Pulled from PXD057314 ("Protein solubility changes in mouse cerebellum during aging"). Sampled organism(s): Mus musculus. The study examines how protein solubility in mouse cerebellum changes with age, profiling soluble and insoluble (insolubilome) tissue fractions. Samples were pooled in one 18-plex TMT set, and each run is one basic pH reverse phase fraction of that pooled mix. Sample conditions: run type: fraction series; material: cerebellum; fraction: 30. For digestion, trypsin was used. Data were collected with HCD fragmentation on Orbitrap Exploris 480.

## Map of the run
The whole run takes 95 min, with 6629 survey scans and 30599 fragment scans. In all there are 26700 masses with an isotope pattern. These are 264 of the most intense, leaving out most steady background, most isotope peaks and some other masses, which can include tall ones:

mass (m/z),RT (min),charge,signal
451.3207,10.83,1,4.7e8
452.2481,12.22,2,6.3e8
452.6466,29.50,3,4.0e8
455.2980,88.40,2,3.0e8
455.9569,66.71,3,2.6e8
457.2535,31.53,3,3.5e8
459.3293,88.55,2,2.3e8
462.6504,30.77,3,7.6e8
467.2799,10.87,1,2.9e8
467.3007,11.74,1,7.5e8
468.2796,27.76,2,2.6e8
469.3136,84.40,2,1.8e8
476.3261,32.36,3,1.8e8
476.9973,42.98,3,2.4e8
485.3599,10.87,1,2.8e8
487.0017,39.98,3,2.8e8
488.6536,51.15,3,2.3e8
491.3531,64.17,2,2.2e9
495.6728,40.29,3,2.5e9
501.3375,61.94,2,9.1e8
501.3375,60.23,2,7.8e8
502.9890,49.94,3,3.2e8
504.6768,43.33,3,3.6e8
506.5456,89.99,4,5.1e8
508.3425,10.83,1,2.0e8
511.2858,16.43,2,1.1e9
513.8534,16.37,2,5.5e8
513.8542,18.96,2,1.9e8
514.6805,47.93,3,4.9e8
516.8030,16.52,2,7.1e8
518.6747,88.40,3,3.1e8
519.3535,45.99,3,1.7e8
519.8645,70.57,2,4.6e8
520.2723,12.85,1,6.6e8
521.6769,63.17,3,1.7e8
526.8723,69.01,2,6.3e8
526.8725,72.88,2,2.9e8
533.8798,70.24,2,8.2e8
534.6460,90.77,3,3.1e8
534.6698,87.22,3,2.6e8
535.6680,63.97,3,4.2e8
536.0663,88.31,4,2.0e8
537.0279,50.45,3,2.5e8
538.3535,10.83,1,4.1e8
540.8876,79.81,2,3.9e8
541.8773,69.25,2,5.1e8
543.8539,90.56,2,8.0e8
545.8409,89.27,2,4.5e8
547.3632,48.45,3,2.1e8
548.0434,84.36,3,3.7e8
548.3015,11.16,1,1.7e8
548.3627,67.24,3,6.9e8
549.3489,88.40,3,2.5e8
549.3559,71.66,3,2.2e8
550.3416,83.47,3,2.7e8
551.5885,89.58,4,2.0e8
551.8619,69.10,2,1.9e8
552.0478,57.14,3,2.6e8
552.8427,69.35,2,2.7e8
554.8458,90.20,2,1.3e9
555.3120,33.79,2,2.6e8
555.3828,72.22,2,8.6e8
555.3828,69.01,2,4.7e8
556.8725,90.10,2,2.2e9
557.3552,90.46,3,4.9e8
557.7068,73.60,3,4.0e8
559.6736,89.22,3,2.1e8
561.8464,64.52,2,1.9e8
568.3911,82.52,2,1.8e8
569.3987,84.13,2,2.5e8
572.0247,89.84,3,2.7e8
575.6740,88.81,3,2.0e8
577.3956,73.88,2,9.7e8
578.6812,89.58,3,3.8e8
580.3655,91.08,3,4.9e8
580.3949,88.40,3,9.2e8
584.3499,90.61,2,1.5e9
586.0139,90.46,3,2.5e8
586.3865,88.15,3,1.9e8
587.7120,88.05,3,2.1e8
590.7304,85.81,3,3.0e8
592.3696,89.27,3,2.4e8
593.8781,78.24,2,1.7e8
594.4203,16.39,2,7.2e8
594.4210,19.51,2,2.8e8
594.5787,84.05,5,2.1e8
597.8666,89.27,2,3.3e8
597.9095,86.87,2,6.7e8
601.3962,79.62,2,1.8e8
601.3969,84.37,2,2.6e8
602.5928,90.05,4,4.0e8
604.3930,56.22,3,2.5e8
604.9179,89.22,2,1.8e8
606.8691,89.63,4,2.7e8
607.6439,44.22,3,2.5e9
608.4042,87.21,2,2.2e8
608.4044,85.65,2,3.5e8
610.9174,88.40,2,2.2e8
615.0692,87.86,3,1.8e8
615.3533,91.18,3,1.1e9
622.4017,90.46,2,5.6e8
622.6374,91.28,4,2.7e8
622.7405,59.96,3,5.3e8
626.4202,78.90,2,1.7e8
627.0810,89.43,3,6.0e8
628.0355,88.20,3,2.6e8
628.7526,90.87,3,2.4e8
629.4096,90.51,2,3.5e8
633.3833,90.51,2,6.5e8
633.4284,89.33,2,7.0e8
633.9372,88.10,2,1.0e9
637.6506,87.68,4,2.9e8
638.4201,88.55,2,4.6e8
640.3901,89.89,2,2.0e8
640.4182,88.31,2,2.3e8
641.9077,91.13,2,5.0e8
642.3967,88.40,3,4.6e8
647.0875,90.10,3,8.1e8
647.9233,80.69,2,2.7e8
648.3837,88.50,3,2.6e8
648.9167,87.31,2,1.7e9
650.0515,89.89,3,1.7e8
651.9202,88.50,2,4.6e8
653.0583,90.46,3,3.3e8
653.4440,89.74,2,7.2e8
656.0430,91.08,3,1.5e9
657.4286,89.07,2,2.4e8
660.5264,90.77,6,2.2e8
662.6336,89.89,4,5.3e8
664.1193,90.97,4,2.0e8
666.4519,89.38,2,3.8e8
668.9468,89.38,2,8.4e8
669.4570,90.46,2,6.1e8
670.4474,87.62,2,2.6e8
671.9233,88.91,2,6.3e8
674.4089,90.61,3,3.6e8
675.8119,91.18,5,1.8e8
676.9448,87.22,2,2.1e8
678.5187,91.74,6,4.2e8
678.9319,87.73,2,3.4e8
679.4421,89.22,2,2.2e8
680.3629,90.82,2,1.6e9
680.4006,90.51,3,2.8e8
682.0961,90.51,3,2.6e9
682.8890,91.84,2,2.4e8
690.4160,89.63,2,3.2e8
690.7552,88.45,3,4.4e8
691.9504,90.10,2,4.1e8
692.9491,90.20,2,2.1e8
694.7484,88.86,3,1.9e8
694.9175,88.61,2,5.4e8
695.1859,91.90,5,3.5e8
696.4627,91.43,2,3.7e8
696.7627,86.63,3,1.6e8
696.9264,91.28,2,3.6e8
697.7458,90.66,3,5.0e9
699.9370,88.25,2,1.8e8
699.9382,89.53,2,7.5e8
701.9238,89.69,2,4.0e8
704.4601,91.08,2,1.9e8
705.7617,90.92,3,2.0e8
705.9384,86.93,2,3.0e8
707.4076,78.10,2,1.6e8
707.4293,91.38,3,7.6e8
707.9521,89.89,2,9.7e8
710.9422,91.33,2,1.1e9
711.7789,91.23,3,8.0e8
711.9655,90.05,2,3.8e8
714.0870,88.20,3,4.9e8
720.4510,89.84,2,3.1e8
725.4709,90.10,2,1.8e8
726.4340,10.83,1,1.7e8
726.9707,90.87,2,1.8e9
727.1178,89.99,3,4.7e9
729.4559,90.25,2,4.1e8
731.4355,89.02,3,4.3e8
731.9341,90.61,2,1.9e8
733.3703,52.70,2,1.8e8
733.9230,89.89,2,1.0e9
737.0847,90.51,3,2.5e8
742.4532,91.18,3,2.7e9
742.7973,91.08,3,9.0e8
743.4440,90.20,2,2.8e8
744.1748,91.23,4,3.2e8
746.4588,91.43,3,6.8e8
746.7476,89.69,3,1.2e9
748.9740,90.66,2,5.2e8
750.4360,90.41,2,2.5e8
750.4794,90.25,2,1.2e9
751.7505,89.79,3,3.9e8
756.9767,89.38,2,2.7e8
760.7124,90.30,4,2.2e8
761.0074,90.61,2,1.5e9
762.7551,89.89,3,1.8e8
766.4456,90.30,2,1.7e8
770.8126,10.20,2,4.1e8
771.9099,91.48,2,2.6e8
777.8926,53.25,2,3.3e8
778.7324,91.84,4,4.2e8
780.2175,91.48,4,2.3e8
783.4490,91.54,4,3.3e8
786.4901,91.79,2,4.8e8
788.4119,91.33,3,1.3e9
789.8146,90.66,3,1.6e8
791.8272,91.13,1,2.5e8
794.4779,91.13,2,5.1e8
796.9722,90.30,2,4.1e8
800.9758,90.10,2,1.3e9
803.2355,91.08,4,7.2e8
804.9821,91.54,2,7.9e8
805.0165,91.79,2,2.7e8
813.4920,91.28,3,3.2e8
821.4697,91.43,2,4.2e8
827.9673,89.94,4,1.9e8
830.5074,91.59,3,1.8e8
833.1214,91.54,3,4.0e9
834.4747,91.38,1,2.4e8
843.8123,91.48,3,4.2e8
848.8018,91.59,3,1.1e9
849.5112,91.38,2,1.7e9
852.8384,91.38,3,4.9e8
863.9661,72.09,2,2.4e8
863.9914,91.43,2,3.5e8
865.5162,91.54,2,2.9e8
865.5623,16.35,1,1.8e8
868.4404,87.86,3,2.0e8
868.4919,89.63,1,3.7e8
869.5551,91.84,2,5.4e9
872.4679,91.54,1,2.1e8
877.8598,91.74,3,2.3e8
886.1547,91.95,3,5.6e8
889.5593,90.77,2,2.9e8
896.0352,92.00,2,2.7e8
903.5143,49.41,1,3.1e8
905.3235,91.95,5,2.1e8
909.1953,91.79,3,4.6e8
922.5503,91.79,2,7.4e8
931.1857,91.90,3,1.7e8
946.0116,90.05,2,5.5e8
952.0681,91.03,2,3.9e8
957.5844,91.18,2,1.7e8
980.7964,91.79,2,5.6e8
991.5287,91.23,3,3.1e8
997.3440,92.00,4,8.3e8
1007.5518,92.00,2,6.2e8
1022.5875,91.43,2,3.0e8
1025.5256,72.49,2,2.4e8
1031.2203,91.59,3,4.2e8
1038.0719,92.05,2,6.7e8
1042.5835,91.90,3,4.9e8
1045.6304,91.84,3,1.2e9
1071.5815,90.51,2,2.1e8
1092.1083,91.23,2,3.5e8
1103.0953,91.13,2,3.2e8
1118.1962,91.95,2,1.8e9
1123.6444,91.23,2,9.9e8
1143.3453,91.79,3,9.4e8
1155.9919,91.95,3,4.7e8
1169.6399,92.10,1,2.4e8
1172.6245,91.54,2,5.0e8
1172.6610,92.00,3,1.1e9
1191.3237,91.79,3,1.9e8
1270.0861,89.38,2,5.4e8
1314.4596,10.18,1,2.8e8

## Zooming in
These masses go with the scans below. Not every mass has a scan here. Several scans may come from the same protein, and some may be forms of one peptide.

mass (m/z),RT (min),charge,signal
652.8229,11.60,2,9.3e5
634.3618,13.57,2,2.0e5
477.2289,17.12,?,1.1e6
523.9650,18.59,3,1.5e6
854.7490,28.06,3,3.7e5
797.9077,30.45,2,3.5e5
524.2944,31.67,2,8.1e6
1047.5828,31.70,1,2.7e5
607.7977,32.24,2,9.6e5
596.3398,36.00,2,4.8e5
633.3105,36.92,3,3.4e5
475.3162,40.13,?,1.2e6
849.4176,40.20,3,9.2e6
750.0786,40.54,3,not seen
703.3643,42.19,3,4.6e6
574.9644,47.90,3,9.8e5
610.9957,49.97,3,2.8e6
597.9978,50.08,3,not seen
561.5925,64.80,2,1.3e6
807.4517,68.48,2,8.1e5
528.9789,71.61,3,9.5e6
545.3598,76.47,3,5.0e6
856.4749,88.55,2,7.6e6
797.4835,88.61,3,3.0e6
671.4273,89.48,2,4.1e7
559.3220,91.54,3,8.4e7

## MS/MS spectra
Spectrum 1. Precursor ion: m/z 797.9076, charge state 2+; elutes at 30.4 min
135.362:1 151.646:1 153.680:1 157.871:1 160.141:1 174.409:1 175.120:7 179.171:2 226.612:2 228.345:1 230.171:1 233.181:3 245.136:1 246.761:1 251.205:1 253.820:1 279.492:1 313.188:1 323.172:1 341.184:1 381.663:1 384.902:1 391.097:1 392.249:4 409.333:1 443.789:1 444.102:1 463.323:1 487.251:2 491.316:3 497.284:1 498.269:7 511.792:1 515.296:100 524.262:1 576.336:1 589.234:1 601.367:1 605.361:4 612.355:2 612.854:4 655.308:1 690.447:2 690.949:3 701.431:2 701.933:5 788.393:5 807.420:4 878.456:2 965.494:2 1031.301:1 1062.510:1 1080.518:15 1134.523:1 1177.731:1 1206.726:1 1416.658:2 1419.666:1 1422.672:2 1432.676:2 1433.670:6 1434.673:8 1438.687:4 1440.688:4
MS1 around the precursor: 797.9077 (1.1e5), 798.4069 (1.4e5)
First choice: [TMTpro]-SVNSDASDPGSVR [99%]
Protein: Zinc finger protein 280D (Znf280d, Q68FE8)
Annotation: 175.120 y1, 515.296 y5, 788.393 y8, 392.249 b1, 491.316 b2, 605.361 b3, 807.420 b5, 878.456 b6, 965.494 b7, 1080.518 b8, 497.284 y5-H2O, 498.269 y5-NH3, 1062.510 b8-H2O, 463.323 a2, 341.184 int. PGSV

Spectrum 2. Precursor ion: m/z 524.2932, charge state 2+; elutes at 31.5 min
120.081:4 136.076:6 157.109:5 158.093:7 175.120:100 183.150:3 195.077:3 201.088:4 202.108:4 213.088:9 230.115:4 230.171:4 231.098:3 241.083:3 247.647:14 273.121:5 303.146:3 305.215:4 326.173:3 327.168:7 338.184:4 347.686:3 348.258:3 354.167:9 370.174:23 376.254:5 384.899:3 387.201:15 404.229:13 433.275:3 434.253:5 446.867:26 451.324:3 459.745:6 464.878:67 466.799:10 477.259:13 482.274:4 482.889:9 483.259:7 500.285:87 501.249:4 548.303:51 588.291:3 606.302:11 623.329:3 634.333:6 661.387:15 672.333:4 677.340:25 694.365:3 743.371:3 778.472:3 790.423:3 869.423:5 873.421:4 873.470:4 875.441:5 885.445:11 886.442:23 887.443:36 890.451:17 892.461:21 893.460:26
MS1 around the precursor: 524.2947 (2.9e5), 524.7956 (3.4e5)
First choice: [TMTpro]-AGDLPDR [90%]
Protein: Transporter (Slc6a1, A0A991EPK0)
Annotation: 175.120 y1, 387.201 y3, 500.285 y4, 672.333 y6, 376.254 b1, 433.275 b2, 548.303 b3, 661.387 b4, 873.470 b6, 157.109 y1-H2O, 158.093 y1-NH3, 273.121 y2-NH3, 370.174 y3-NH3, 482.274 y4-H2O, 483.259 y4-NH3, 348.258 a1, 213.088 int. PD, 326.173 int. DLP, 305.215 intact tag

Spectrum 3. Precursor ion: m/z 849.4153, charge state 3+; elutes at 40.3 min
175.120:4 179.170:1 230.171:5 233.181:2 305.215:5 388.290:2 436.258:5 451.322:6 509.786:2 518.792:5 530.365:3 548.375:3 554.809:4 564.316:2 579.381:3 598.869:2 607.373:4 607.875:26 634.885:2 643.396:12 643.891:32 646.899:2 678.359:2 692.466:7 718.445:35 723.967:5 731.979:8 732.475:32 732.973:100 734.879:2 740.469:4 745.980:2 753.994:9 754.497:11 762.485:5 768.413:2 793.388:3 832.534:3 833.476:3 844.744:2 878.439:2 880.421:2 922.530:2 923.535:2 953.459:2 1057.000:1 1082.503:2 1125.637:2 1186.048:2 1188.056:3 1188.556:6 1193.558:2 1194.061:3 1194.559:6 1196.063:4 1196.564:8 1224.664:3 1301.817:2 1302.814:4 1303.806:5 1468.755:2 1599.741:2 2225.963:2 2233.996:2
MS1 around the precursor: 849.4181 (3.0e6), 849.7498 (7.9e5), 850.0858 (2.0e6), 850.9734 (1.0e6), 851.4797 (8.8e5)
First choice: [TMTpro]-MQNDSAENETAEGEEK[TMTpro]R [90%]
Protein: Caldesmon 1 (Cald1, E9QA15)
Annotation: 175.120 y1, 922.530 y5, 436.258 b1, 564.316 b2, 678.359 b3, 793.388 b4, 880.421 b5, 305.215 intact tag

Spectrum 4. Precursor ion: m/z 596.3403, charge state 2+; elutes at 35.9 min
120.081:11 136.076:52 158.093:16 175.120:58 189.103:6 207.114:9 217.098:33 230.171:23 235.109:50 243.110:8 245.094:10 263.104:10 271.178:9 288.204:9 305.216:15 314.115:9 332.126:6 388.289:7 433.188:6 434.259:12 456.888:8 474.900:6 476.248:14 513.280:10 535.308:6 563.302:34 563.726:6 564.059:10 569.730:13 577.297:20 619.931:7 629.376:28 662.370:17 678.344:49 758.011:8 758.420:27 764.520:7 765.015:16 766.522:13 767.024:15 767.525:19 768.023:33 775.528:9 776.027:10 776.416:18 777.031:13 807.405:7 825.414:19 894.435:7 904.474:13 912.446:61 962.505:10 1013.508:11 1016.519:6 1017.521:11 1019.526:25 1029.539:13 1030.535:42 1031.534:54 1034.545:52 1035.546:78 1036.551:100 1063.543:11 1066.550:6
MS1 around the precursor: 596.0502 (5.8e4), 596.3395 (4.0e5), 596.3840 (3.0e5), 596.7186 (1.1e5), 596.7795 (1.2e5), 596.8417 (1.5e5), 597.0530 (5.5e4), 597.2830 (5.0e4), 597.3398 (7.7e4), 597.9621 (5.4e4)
First choice: [TMTpro]-EEVNQLR [98%]
Protein: Protocadherin 7 (Pcdh7, A0A0A6YY83)
Annotation: 175.120 y1, 288.204 y2, 629.376 y5, 758.420 y6, 434.259 b1, 563.302 b2, 662.370 b3, 776.416 b4, 904.474 b5, 158.093 y1-NH3, 271.178 y2-NH3, 513.280 y4-NH3, 535.308 a2, 305.216 intact tag

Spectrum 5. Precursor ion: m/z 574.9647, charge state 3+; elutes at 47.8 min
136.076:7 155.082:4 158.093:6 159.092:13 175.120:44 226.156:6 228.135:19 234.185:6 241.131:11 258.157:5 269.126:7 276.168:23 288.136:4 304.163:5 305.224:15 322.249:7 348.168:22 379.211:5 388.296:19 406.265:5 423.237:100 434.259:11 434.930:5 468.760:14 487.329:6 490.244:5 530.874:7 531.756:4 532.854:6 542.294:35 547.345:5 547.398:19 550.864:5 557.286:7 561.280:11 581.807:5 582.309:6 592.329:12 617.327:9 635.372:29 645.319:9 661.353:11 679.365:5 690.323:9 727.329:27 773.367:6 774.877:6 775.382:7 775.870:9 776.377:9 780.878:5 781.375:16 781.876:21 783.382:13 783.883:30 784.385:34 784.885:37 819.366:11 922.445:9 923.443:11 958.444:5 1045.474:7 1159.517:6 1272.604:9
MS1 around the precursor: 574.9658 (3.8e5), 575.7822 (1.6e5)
First choice: [TMTpro]-ELNSREEAWER [99%]
Protein: Protein tyrosine phosphatase domain-containing protein 1 (Ptpdc1, Q6NZK8)
Annotation: 175.120 y1, 304.163 y2, 490.244 y3, 561.280 y4, 690.323 y5, 819.366 y6, 531.756 y8++, 645.319 y10++, 434.259 b1, 547.345 b2, 581.807 b7++, 617.327 b8++, 158.093 y1-NH3, 958.444 y7-NH3, 1045.474 y8-NH3, 1159.517 y9-NH3, 1272.604 y10-NH3, 406.265 a1, 159.092 immonium W, 582.309 b7++ iso1

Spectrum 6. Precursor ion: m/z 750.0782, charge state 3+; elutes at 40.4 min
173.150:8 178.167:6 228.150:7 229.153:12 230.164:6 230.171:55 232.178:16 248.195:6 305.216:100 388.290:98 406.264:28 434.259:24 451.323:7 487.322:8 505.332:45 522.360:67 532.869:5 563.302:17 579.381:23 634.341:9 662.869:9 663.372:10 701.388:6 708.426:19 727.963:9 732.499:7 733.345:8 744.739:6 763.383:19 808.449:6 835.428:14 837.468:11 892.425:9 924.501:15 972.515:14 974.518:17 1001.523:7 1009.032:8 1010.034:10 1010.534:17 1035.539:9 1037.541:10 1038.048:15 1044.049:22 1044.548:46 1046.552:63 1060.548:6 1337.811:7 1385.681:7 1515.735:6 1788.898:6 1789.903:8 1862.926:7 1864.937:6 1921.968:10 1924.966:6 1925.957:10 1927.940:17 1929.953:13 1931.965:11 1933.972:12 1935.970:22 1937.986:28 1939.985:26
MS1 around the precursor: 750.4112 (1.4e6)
First choice: [TMTpro]-EEAEEK[TMTpro]SEEK[TMTpro]Q [99%]
Protein: Ran-specific GTPase-activating protein (Ranbp1, P34022)
Annotation: 579.381 y2, 708.426 y3, 837.468 y4, 924.501 y5, 434.259 b1, 563.302 b2, 634.341 b3, 763.383 b4, 892.425 b5, 662.869 b6++, 835.428 b9++, 406.264 a1, 305.216 intact tag, 663.372 b6++ iso1

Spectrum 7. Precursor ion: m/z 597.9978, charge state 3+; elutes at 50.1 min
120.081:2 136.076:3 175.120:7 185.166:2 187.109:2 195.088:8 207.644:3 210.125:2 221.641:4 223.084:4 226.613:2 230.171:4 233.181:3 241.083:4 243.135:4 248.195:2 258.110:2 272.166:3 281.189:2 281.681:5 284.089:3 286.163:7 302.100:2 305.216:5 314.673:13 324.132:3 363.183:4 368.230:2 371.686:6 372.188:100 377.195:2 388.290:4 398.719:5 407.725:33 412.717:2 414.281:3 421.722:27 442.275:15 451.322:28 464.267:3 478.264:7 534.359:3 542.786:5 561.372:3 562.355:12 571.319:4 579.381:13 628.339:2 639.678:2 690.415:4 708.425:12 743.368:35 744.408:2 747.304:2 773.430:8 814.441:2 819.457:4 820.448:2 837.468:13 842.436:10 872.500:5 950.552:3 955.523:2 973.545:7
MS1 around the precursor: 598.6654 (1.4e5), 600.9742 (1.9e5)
First choice: [TMTpro]-HEGDVLEEQK[TMTpro] [99%]
Protein: Zinc finger protein 280D (Znf280d, Q68FE8)
Annotation: 451.322 y1, 579.381 y2, 708.425 y3, 837.468 y4, 950.552 y5, 442.275 b1, 221.641 b1++, 571.319 b2, 286.163 b2++, 628.339 b3, 314.673 b3++, 743.368 b4, 372.188 b4++, 842.436 b5, 421.722 b5++, 955.523 b6, 478.264 b6++, 542.786 b7++, 561.372 y2-H2O, 562.355 y2-NH3, 281.681 y2-NH3++, 690.415 y3-H2O, 819.457 y4-H2O, 820.448 y4-NH3, 363.183 b4-H2O++, 412.717 b5-H2O++, 414.281 a1, 814.441 a5, 243.135 int. LE, 258.110 int. EQ, 284.089 int. EGD-H2O, 302.100 int. EGD, 305.216 intact tag

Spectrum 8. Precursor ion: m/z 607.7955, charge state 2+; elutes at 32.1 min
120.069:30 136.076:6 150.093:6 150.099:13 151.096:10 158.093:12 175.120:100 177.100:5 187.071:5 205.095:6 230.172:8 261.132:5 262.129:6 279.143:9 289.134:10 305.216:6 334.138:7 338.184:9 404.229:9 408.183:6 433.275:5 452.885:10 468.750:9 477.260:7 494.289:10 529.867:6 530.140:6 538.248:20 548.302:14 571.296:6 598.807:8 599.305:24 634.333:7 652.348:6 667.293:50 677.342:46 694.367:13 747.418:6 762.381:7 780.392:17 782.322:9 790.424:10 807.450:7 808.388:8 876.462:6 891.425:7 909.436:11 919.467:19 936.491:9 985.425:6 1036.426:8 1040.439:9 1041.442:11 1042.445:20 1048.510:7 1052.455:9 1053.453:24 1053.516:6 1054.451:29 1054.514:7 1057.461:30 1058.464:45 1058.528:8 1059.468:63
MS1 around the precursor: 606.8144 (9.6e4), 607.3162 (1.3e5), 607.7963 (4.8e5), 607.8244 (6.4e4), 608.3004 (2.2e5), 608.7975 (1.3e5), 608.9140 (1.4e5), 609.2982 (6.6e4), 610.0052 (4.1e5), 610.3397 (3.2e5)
First choice: [TMTpro]-QDEMTMR [99%]
Protein: L-fucose kinase (Fcsk, Q7TMC8)
Annotation: 175.120 y1, 538.248 y4, 667.293 y5, 782.322 y6, 433.275 b1, 548.302 b2, 677.342 b3, 808.388 b4, 909.436 b5, 158.093 y1-NH3, 289.134 y2-NH3, 891.425 b5-H2O, 780.392 a4, 305.216 intact tag

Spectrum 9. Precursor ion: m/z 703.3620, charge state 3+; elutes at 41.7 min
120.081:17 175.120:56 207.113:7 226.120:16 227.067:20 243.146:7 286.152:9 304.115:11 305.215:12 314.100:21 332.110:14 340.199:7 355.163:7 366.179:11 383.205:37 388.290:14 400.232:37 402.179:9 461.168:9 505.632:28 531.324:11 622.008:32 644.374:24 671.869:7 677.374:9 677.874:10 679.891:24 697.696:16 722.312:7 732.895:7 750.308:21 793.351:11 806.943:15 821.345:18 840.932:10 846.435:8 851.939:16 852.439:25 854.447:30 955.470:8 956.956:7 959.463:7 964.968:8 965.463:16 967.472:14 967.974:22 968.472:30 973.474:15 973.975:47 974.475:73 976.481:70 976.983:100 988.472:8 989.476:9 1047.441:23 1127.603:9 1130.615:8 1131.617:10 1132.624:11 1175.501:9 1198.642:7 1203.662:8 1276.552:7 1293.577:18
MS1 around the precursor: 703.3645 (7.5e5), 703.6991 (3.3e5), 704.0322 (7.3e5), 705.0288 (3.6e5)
First choice: [Acetyl]-SDSFDRAPEQTK[TMTpro]PQR [99%]
Protein: Polyadenylate-binding protein-interacting protein 1 (Paip1, Q8VE62)
Annotation: 175.120 y1, 400.232 y3, 531.324 y6++, 644.374 y8++, 679.891 y9++, 622.008 y13+++, 332.110 b3, 750.308 b6, 821.345 b7, 1047.441 b9, 1175.501 b10, 1276.552 b11, 286.152 y2-NH3, 383.205 y3-NH3, 806.943 y11-NH3++, 227.067 b2-H2O, 314.100 b3-H2O, 461.168 b4-H2O, 304.115 a3, 722.312 a6, 793.351 a7, 355.163 int. PEQ, 120.081 immonium F, 305.215 intact tag

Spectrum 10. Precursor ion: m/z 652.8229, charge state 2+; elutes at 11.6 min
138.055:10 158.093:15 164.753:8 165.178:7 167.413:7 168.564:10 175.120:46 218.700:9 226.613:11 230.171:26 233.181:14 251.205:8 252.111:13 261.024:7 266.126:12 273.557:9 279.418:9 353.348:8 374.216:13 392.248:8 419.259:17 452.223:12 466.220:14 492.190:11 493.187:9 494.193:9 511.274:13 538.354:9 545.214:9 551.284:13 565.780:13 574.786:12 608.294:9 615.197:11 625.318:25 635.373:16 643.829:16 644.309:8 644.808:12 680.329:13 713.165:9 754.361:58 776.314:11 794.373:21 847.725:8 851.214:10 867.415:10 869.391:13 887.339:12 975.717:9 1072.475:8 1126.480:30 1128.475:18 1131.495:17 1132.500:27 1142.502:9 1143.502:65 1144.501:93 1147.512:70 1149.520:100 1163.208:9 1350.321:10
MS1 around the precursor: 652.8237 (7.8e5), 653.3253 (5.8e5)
First choice: [TMTpro]-MDENHQAR [99%]
Protein: Protein-arginine deiminase type-2 (Padi2, Q08642)
Annotation: 175.120 y1, 374.216 y3, 511.274 y4, 625.318 y5, 754.361 y6, 869.391 y7, 551.284 b2, 680.329 b3, 794.373 b4, 466.220 b5++, 158.093 y1-NH3, 608.294 y5-NH3, 644.309 p-NH3++, 644.808 p-NH3++ iso1

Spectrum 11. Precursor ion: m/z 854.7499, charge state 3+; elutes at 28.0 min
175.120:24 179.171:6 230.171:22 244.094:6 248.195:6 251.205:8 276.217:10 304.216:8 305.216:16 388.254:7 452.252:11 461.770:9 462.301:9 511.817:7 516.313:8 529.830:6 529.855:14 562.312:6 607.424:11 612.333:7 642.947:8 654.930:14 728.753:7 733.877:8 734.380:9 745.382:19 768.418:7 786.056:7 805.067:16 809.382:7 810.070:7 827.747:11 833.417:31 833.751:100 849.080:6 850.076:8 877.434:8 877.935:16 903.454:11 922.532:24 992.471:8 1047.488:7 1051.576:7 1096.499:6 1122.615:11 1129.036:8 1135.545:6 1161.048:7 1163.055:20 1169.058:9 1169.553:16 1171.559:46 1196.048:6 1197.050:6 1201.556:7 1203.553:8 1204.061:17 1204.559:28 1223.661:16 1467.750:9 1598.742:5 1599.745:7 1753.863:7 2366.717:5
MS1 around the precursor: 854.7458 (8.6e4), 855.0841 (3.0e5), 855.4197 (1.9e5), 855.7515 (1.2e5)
Against scan 3, the neutral mass is about 16.00 Da heavier. Recurring here: that scan's y1 and y5. Moved by the same mass: that scan's b1 to 452.252, b4 to 809.382.
First choice: [TMTpro]-M[Oxidation]QNDSAENETAEGEEK[TMTpro]R [99%]
Protein: Caldesmon 1 (Cald1, E9QA15)
Annotation: 175.120 y1, 607.424 y2, 304.216 y2++, 922.532 y5, 461.770 y5++, 1051.576 y6, 1122.615 y7, 1223.661 y8, 612.333 y8++, 733.877 y10++, 1753.863 y13, 877.434 y13++, 452.252 b1, 809.382 b4, 1096.499 b7, 1047.488 y16-NH3++, 516.313 b2-CH4SO, 745.382 b4-CH4SO, 903.454 b6-CH4SO, 833.417 p-CH4SO+++, 849.080 p-NH3+++, 305.216 intact tag, 734.380 y10++ iso1, 877.935 y13++ iso1

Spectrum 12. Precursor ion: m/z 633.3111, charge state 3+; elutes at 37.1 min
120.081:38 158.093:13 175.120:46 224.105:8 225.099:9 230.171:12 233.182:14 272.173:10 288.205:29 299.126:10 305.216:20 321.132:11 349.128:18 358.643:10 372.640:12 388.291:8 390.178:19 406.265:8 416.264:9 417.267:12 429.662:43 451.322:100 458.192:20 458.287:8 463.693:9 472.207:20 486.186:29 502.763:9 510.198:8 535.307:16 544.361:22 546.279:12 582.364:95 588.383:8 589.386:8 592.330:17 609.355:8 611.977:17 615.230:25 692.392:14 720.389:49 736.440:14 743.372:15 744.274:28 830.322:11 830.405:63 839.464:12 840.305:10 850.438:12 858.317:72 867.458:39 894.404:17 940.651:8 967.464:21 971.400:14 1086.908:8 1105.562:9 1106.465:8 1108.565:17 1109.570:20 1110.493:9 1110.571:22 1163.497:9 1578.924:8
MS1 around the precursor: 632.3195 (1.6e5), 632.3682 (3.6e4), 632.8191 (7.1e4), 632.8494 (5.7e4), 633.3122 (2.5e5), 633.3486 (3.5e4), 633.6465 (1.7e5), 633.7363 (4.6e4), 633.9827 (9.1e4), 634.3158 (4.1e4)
First choice: [TMTpro]-TEGQFHSNM[Oxidation]EELR [99%]
Protein: Nesprin-1 (Syne1, Q6ZWR6)
Annotation: 175.120 y1, 288.205 y2, 894.404 y7, 406.265 b1, 535.307 b2, 592.330 b3, 720.389 b4, 867.458 b5, 502.763 b6++, 546.279 b7++, 158.093 y1-NH3, 743.372 y6-CH4SO, 830.405 y7-CH4SO, 967.464 y8-CH4SO, 850.438 b5-NH3, 692.392 a4, 839.464 a5, 611.977 p-CH4SO+++, 120.081 immonium F, 305.216 intact tag

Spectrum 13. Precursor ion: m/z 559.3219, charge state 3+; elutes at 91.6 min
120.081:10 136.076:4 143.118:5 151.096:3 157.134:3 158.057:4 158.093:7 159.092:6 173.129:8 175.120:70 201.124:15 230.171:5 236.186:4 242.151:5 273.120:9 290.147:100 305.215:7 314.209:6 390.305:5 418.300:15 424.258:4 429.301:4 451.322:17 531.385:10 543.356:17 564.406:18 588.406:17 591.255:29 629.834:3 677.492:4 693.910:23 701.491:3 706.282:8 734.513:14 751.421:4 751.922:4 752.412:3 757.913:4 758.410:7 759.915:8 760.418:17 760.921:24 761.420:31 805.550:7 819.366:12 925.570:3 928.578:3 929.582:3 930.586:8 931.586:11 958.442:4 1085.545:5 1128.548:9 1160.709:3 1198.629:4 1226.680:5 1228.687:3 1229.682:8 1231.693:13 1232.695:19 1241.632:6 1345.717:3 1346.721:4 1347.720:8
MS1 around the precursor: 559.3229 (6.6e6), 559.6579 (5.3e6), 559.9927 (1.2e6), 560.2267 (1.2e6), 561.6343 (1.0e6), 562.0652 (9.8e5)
First choice: [TMTpro]-LLGIRLDWDDR [99%]
Protein: Sodium/potassium-transporting ATPase subunit alpha-2 (Atp1a2, Q6PIE5)
Annotation: 175.120 y1, 290.147 y2, 591.255 y4, 706.282 y5, 819.366 y6, 629.834 y10++, 418.300 b1, 531.385 b2, 588.406 b3, 701.491 b4, 429.301 b5++, 543.356 b7++, 693.910 b9++, 751.421 b10++, 158.093 y1-NH3, 273.120 y2-NH3, 958.442 y7-NH3, 1128.548 y9-NH3, 1241.632 y10-NH3, 390.305 a1, 159.092 immonium W, 305.215 intact tag, 751.922 b10++ iso1

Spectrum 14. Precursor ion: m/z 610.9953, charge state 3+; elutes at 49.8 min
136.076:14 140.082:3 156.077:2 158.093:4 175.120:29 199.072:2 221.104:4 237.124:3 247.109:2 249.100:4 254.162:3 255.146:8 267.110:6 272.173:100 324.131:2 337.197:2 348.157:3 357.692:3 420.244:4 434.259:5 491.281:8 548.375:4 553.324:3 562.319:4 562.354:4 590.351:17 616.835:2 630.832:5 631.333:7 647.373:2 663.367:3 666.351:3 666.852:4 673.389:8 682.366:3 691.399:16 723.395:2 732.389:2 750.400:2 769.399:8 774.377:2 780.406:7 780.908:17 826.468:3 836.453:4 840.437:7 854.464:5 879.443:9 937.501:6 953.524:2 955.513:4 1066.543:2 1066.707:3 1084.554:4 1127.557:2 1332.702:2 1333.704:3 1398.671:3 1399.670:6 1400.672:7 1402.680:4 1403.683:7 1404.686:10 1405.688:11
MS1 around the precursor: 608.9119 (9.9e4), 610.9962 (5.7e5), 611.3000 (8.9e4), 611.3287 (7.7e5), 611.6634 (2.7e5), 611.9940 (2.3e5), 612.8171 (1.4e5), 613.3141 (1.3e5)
First choice: [TMTpro]-ELRDQNAEALDPR [90%]
Protein: Ankyrin repeat domain-containing protein 13A (Ankrd13a, Q80UP5)
Annotation: 175.120 y1, 272.173 y2, 434.259 b1, 630.832 b8++, 666.351 b9++, 780.406 b11++, 158.093 y1-NH3, 254.162 y2-H2O, 255.146 y2-NH3, 631.333 b8++ iso1, 666.852 b9++ iso1
Apparently also in the isolation window: [TMTpro]-EQTSELASELQHR (3+, m/z 611.32): 553.324 y4, 562.319 b2, 663.367 b3, 682.366 y5, 750.400 b4, 769.399 y6, 840.437 y7, 879.443 b5, 953.524 y8

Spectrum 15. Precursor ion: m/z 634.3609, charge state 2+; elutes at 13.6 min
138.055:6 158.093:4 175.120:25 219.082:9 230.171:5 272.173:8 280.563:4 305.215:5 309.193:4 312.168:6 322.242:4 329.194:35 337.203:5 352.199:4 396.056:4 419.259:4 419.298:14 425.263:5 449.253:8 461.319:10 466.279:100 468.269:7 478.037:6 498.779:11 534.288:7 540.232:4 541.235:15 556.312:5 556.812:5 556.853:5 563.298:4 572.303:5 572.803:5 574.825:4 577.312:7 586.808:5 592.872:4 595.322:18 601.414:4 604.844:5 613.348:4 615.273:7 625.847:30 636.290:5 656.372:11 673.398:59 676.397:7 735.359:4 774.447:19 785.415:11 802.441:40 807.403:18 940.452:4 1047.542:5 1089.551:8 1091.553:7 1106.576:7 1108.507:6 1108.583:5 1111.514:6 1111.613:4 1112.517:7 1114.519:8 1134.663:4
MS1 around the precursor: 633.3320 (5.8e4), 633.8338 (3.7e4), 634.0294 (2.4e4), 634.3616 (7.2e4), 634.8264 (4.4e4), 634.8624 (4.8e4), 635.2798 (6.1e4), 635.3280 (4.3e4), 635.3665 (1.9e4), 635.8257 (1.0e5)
First choice: [TMTpro]-RPDEPPPR [95%]
Protein: Delphilin (Grid2ip, Q0QWG9)
Annotation: 175.120 y1, 272.173 y2, 466.279 y4, 595.322 y5, 807.403 y7, 461.319 b1, 673.398 b3, 802.441 b4, 498.779 b6++, 158.093 y1-NH3, 352.199 y3-NH3, 449.253 y4-NH3, 577.312 y5-H2O, 656.372 b3-NH3, 785.415 b4-NH3, 774.447 a4, 625.847 p-NH3++, 305.215 intact tag

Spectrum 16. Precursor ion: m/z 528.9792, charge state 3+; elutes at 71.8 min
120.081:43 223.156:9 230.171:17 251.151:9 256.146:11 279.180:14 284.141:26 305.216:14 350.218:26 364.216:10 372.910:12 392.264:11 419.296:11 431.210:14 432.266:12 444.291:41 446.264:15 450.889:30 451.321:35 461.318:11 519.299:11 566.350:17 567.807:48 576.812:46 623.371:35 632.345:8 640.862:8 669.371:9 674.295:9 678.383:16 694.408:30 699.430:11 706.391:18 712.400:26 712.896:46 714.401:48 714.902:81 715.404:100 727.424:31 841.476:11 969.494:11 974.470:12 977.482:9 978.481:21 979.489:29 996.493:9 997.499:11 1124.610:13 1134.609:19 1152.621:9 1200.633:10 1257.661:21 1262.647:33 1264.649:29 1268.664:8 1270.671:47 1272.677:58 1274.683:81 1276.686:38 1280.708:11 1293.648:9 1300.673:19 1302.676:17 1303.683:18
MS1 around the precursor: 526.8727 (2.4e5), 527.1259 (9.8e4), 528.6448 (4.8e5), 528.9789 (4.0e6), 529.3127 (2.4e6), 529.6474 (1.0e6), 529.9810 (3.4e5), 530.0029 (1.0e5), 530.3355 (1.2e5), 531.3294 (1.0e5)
First choice: [TMTpro]-RPWFAGDK[TMTpro] [99%]
Protein: Glutathione S-transferase Mu 1 (Gstm1, P10649) (or a close relative)
Annotation: 451.321 y1, 566.350 y2, 623.371 y3, 694.408 y4, 841.476 y5, 1124.610 y7, 461.318 b1, 446.264 b4++, 1134.609 b7, 567.807 b7++, 727.424 b3-NH3, 364.216 b3-NH3++, 431.210 int. PWF, 674.295 int. PWFAGD, 120.081 immonium F, 305.216 intact tag

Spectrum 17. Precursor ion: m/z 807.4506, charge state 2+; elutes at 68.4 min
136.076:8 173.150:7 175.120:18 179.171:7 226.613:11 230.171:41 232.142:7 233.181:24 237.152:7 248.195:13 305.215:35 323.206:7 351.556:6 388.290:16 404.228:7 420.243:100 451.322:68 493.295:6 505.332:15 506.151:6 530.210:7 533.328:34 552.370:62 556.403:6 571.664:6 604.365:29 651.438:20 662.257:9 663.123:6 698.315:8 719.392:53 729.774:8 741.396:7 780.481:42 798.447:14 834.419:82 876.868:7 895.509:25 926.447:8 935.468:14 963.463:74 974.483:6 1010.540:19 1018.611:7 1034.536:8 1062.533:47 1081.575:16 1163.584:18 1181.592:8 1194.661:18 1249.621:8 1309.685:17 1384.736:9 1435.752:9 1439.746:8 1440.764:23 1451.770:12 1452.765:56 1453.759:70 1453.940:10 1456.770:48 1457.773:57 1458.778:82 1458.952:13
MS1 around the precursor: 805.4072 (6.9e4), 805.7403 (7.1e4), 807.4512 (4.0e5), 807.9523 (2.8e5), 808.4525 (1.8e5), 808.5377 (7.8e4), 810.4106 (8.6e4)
First choice: [TMTpro]-DIADDEVTK[TMTpro] [99%]
Protein: Nesprin-1 (Syne1, Q6ZWR6)
Annotation: 451.322 y1, 552.370 y2, 651.438 y3, 780.481 y4, 895.509 y5, 1010.540 y6, 1081.575 y7, 1194.661 y8, 420.243 b1, 533.328 b2, 604.365 b3, 719.392 b4, 834.419 b5, 963.463 b6, 1062.533 b7, 1163.584 b8, 505.332 a2, 935.468 a6, 1034.536 a7, 798.447 p-H2O++, 305.215 intact tag

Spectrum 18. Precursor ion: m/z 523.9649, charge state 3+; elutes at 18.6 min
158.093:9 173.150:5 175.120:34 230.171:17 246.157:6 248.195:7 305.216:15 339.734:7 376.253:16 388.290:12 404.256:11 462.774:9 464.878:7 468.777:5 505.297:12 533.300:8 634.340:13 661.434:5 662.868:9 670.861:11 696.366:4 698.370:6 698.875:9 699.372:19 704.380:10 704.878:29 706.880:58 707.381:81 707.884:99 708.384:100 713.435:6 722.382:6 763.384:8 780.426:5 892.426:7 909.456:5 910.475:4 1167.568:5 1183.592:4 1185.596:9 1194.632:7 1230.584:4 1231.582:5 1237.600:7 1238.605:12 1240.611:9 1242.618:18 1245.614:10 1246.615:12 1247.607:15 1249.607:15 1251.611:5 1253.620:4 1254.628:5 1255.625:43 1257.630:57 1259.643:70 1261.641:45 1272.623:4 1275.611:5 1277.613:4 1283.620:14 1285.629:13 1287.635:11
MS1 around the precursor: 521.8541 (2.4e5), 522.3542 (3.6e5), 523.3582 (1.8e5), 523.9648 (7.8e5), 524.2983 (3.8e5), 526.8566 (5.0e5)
First choice: [TMTpro]-AEEEEK[TMTpro]AR [90%]
Protein: Caldesmon 1 (Cald1, E9QA15)
Annotation: 175.120 y1, 246.157 y2, 339.734 y3++, 404.256 y4++, 468.777 y5++, 533.300 y6++, 1194.632 y7, 376.253 b1, 505.297 b2, 634.340 b3, 763.384 b4, 892.426 b5, 662.868 b6++, 158.093 y1-NH3, 661.434 y3-NH3, 305.216 intact tag

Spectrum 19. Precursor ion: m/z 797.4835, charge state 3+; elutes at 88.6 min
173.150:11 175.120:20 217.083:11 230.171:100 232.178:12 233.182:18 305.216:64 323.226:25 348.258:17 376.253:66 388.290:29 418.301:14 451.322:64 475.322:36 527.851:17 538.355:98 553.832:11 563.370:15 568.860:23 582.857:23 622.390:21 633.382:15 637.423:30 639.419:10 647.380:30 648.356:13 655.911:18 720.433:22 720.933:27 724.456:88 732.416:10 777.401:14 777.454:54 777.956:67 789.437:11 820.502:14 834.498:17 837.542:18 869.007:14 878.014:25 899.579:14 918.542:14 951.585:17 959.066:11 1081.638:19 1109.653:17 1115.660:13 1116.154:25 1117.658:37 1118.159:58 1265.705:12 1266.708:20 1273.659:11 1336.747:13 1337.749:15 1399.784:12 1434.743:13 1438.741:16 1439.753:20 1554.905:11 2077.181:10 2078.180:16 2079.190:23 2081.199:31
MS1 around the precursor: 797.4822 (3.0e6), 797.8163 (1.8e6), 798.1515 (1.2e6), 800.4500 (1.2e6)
First choice: [TMTpro]-AVFK[TMTpro]AGQENISVSK[TMTpro] [99%]
Protein: Sodium/potassium-transporting ATPase subunit alpha-2 (Atp1a2, Q6PIE5)
Annotation: 451.322 y1, 538.355 y2, 637.423 y3, 724.456 y4, 837.542 y5, 951.585 y6, 1265.705 y9, 1336.747 y10, 376.253 b1, 475.322 b2, 622.390 b3, 527.851 b4++, 563.370 b5++, 655.911 b7++, 720.433 b8++, 777.454 b9++, 869.007 b11-NH3++, 918.542 b12-NH3++, 348.258 a1, 305.216 intact tag, 720.933 b8++ iso1, 777.956 b9++ iso1, 1337.749 y10 iso1

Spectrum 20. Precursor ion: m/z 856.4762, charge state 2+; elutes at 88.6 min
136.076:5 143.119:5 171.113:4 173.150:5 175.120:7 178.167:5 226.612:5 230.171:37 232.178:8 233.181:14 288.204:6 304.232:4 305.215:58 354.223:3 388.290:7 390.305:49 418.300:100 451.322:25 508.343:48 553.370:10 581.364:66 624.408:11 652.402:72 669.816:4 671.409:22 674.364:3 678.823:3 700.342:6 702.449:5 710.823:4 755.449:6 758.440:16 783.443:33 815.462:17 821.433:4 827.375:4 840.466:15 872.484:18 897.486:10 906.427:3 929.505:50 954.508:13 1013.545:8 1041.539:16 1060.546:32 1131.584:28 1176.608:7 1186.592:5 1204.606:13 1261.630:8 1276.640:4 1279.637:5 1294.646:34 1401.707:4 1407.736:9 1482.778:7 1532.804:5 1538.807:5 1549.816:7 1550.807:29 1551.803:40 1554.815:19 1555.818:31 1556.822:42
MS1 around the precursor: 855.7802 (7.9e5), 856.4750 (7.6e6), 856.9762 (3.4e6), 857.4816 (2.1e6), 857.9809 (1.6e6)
First choice: [TMTpro]-IYAMGGGSYGK[TMTpro] [99%]
Protein: Gigaxonin (Gan, Q8CA72)
Annotation: 451.322 y1, 508.343 y2, 671.409 y3, 758.440 y4, 815.462 y5, 872.484 y6, 929.505 y7, 1060.546 y8, 1131.584 y9, 1294.646 y10, 418.300 b1, 581.364 b2, 652.402 b3, 783.443 b4, 840.466 b5, 897.486 b6, 954.508 b7, 1041.539 b8, 1204.606 b9, 1261.630 b10, 1276.640 y10-H2O, 1186.592 b9-H2O, 390.305 a1, 553.370 a2, 624.408 a3, 755.449 a4, 1013.545 a8, 1176.608 a9, 136.076 immonium Y, 305.215 intact tag

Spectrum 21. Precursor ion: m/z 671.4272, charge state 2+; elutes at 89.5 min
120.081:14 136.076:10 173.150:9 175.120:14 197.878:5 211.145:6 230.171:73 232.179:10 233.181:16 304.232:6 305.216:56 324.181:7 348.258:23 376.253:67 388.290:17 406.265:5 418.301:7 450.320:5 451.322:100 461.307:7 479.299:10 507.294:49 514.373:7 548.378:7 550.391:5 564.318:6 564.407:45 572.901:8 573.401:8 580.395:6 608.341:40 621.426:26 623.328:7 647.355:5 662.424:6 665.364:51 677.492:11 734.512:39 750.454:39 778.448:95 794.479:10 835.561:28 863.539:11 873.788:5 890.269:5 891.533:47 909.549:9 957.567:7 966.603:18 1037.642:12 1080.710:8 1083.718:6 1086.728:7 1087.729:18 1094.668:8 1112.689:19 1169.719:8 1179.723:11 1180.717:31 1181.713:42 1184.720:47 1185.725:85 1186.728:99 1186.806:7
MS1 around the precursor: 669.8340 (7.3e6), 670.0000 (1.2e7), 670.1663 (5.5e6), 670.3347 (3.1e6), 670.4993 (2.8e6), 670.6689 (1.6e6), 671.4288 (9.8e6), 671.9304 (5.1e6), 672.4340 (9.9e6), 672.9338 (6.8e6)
First choice: [TMTpro]-AMTGLIK[TMTpro] [99%]
Protein: Nesprin-1 (Syne1, Q6ZWR6)
Annotation: 451.322 y1, 564.407 y2, 677.492 y3, 734.512 y4, 835.561 y5, 966.603 y6, 376.253 b1, 507.294 b2, 608.341 b3, 665.364 b4, 778.448 b5, 891.533 b6, 647.355 b4-H2O, 348.258 a1, 479.299 a2, 750.454 a5, 863.539 a6, 662.424 p-H2O++, 305.216 intact tag

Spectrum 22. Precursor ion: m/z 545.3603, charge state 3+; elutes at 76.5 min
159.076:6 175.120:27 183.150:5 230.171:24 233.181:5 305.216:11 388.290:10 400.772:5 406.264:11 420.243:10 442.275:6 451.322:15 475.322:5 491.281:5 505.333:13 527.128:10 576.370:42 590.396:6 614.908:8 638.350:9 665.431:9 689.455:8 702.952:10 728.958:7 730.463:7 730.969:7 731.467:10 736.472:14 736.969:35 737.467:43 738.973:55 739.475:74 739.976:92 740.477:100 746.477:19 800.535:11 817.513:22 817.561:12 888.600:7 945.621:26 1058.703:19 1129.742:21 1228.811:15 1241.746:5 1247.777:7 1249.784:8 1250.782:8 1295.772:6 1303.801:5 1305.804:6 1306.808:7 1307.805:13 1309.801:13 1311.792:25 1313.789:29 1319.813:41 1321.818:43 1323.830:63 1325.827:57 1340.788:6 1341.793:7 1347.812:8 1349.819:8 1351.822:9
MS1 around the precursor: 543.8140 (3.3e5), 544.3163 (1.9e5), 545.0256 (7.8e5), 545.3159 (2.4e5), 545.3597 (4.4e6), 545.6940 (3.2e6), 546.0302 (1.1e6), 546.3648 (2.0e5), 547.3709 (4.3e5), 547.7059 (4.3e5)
First choice: [TMTpro]-TVALGAPLK[TMTpro]R [99%]
Protein: Metal transporter CNNM3 (Cnnm3, Q32NY4)
Annotation: 175.120 y1, 817.561 y4, 888.600 y5, 945.621 y6, 1058.703 y7, 1129.742 y8, 1228.811 y9, 614.908 y9++, 406.264 b1, 505.333 b2, 576.370 b3, 689.455 b4, 746.477 b5, 817.513 b6, 590.396 y2-NH3, 800.535 y4-NH3, 400.772 y4-NH3++, 305.216 intact tag

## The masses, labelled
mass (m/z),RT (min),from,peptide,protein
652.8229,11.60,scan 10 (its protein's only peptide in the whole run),[TMTpro]-MDENHQAR,Padi2 (rests on one peptide)
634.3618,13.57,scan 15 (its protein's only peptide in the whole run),[TMTpro]-RPDEPPPR,Grid2ip (rests on one peptide)
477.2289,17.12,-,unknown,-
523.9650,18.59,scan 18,[TMTpro]-AEEEEK[TMTpro]AR,Cald1
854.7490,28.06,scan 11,[TMTpro]-M[Oxidation]QNDSAENETAEGEEK[TMTpro]R,Cald1
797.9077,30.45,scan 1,[TMTpro]-SVNSDASDPGSVR,Znf280d
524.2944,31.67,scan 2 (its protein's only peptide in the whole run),[TMTpro]-AGDLPDR,Slc6a1 (rests on one peptide)
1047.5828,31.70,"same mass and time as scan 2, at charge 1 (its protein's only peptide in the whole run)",[TMTpro]-AGDLPDR,Slc6a1 (rests on one peptide)
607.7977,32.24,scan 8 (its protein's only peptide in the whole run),[TMTpro]-QDEMTMR,Fcsk (rests on one peptide)
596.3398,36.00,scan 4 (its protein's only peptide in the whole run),[TMTpro]-EEVNQLR,Pcdh7 (rests on one peptide)
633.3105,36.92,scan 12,[TMTpro]-TEGQFHSNM[Oxidation]EELR,Syne1
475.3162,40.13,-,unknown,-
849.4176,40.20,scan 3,[TMTpro]-MQNDSAENETAEGEEK[TMTpro]R,Cald1
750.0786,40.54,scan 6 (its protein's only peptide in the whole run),[TMTpro]-EEAEEK[TMTpro]SEEK[TMTpro]Q,Ranbp1 (rests on one peptide)
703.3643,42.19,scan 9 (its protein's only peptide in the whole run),[Acetyl]-SDSFDRAPEQTK[TMTpro]PQR,Paip1 (rests on one peptide)
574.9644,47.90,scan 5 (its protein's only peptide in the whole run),[TMTpro]-ELNSREEAWER,Ptpdc1 (rests on one peptide)
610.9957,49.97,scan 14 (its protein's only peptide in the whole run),[TMTpro]-ELRDQNAEALDPR,Ankrd13a (rests on one peptide)
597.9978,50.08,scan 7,[TMTpro]-HEGDVLEEQK[TMTpro],Znf280d
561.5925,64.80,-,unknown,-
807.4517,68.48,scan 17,[TMTpro]-DIADDEVTK[TMTpro],Syne1
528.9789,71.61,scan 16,[TMTpro]-RPWFAGDK[TMTpro],Gstm1 (or a close relative)
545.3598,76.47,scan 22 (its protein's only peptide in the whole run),[TMTpro]-TVALGAPLK[TMTpro]R,Cnnm3 (rests on one peptide)
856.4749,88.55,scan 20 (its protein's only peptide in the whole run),[TMTpro]-IYAMGGGSYGK[TMTpro],Gan (rests on one peptide)
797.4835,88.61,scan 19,[TMTpro]-AVFK[TMTpro]AGQENISVSK[TMTpro],Atp1a2
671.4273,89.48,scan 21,[TMTpro]-AMTGLIK[TMTpro],Syne1
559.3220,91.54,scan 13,[TMTpro]-LLGIRLDWDDR,Atp1a2

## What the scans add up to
- Scans 1 and 7: 2 peptides of Zinc finger protein 280D (Znf280d, Q68FE8). These scans cover residues 319-328 and 901-913 of its 974 residues.
- Scans 3, 11 and 18: 2 peptides of Caldesmon 1 (Cald1, E9QA15). These scans cover residues 137-153 and 352-359 of its 768 residues.
- Scans 12, 17 and 21: 3 peptides of Nesprin-1 (Syne1, Q6ZWR6). These scans cover residues 2379-2385, 5039-5051 and 7276-7284 of its 8799 residues.
- Scans 13 and 19: 2 peptides of Sodium/potassium-transporting ATPase subunit alpha-2 (Atp1a2, Q6PIE5). These scans cover residues 429-442 and 880-890 of its 1020 residues.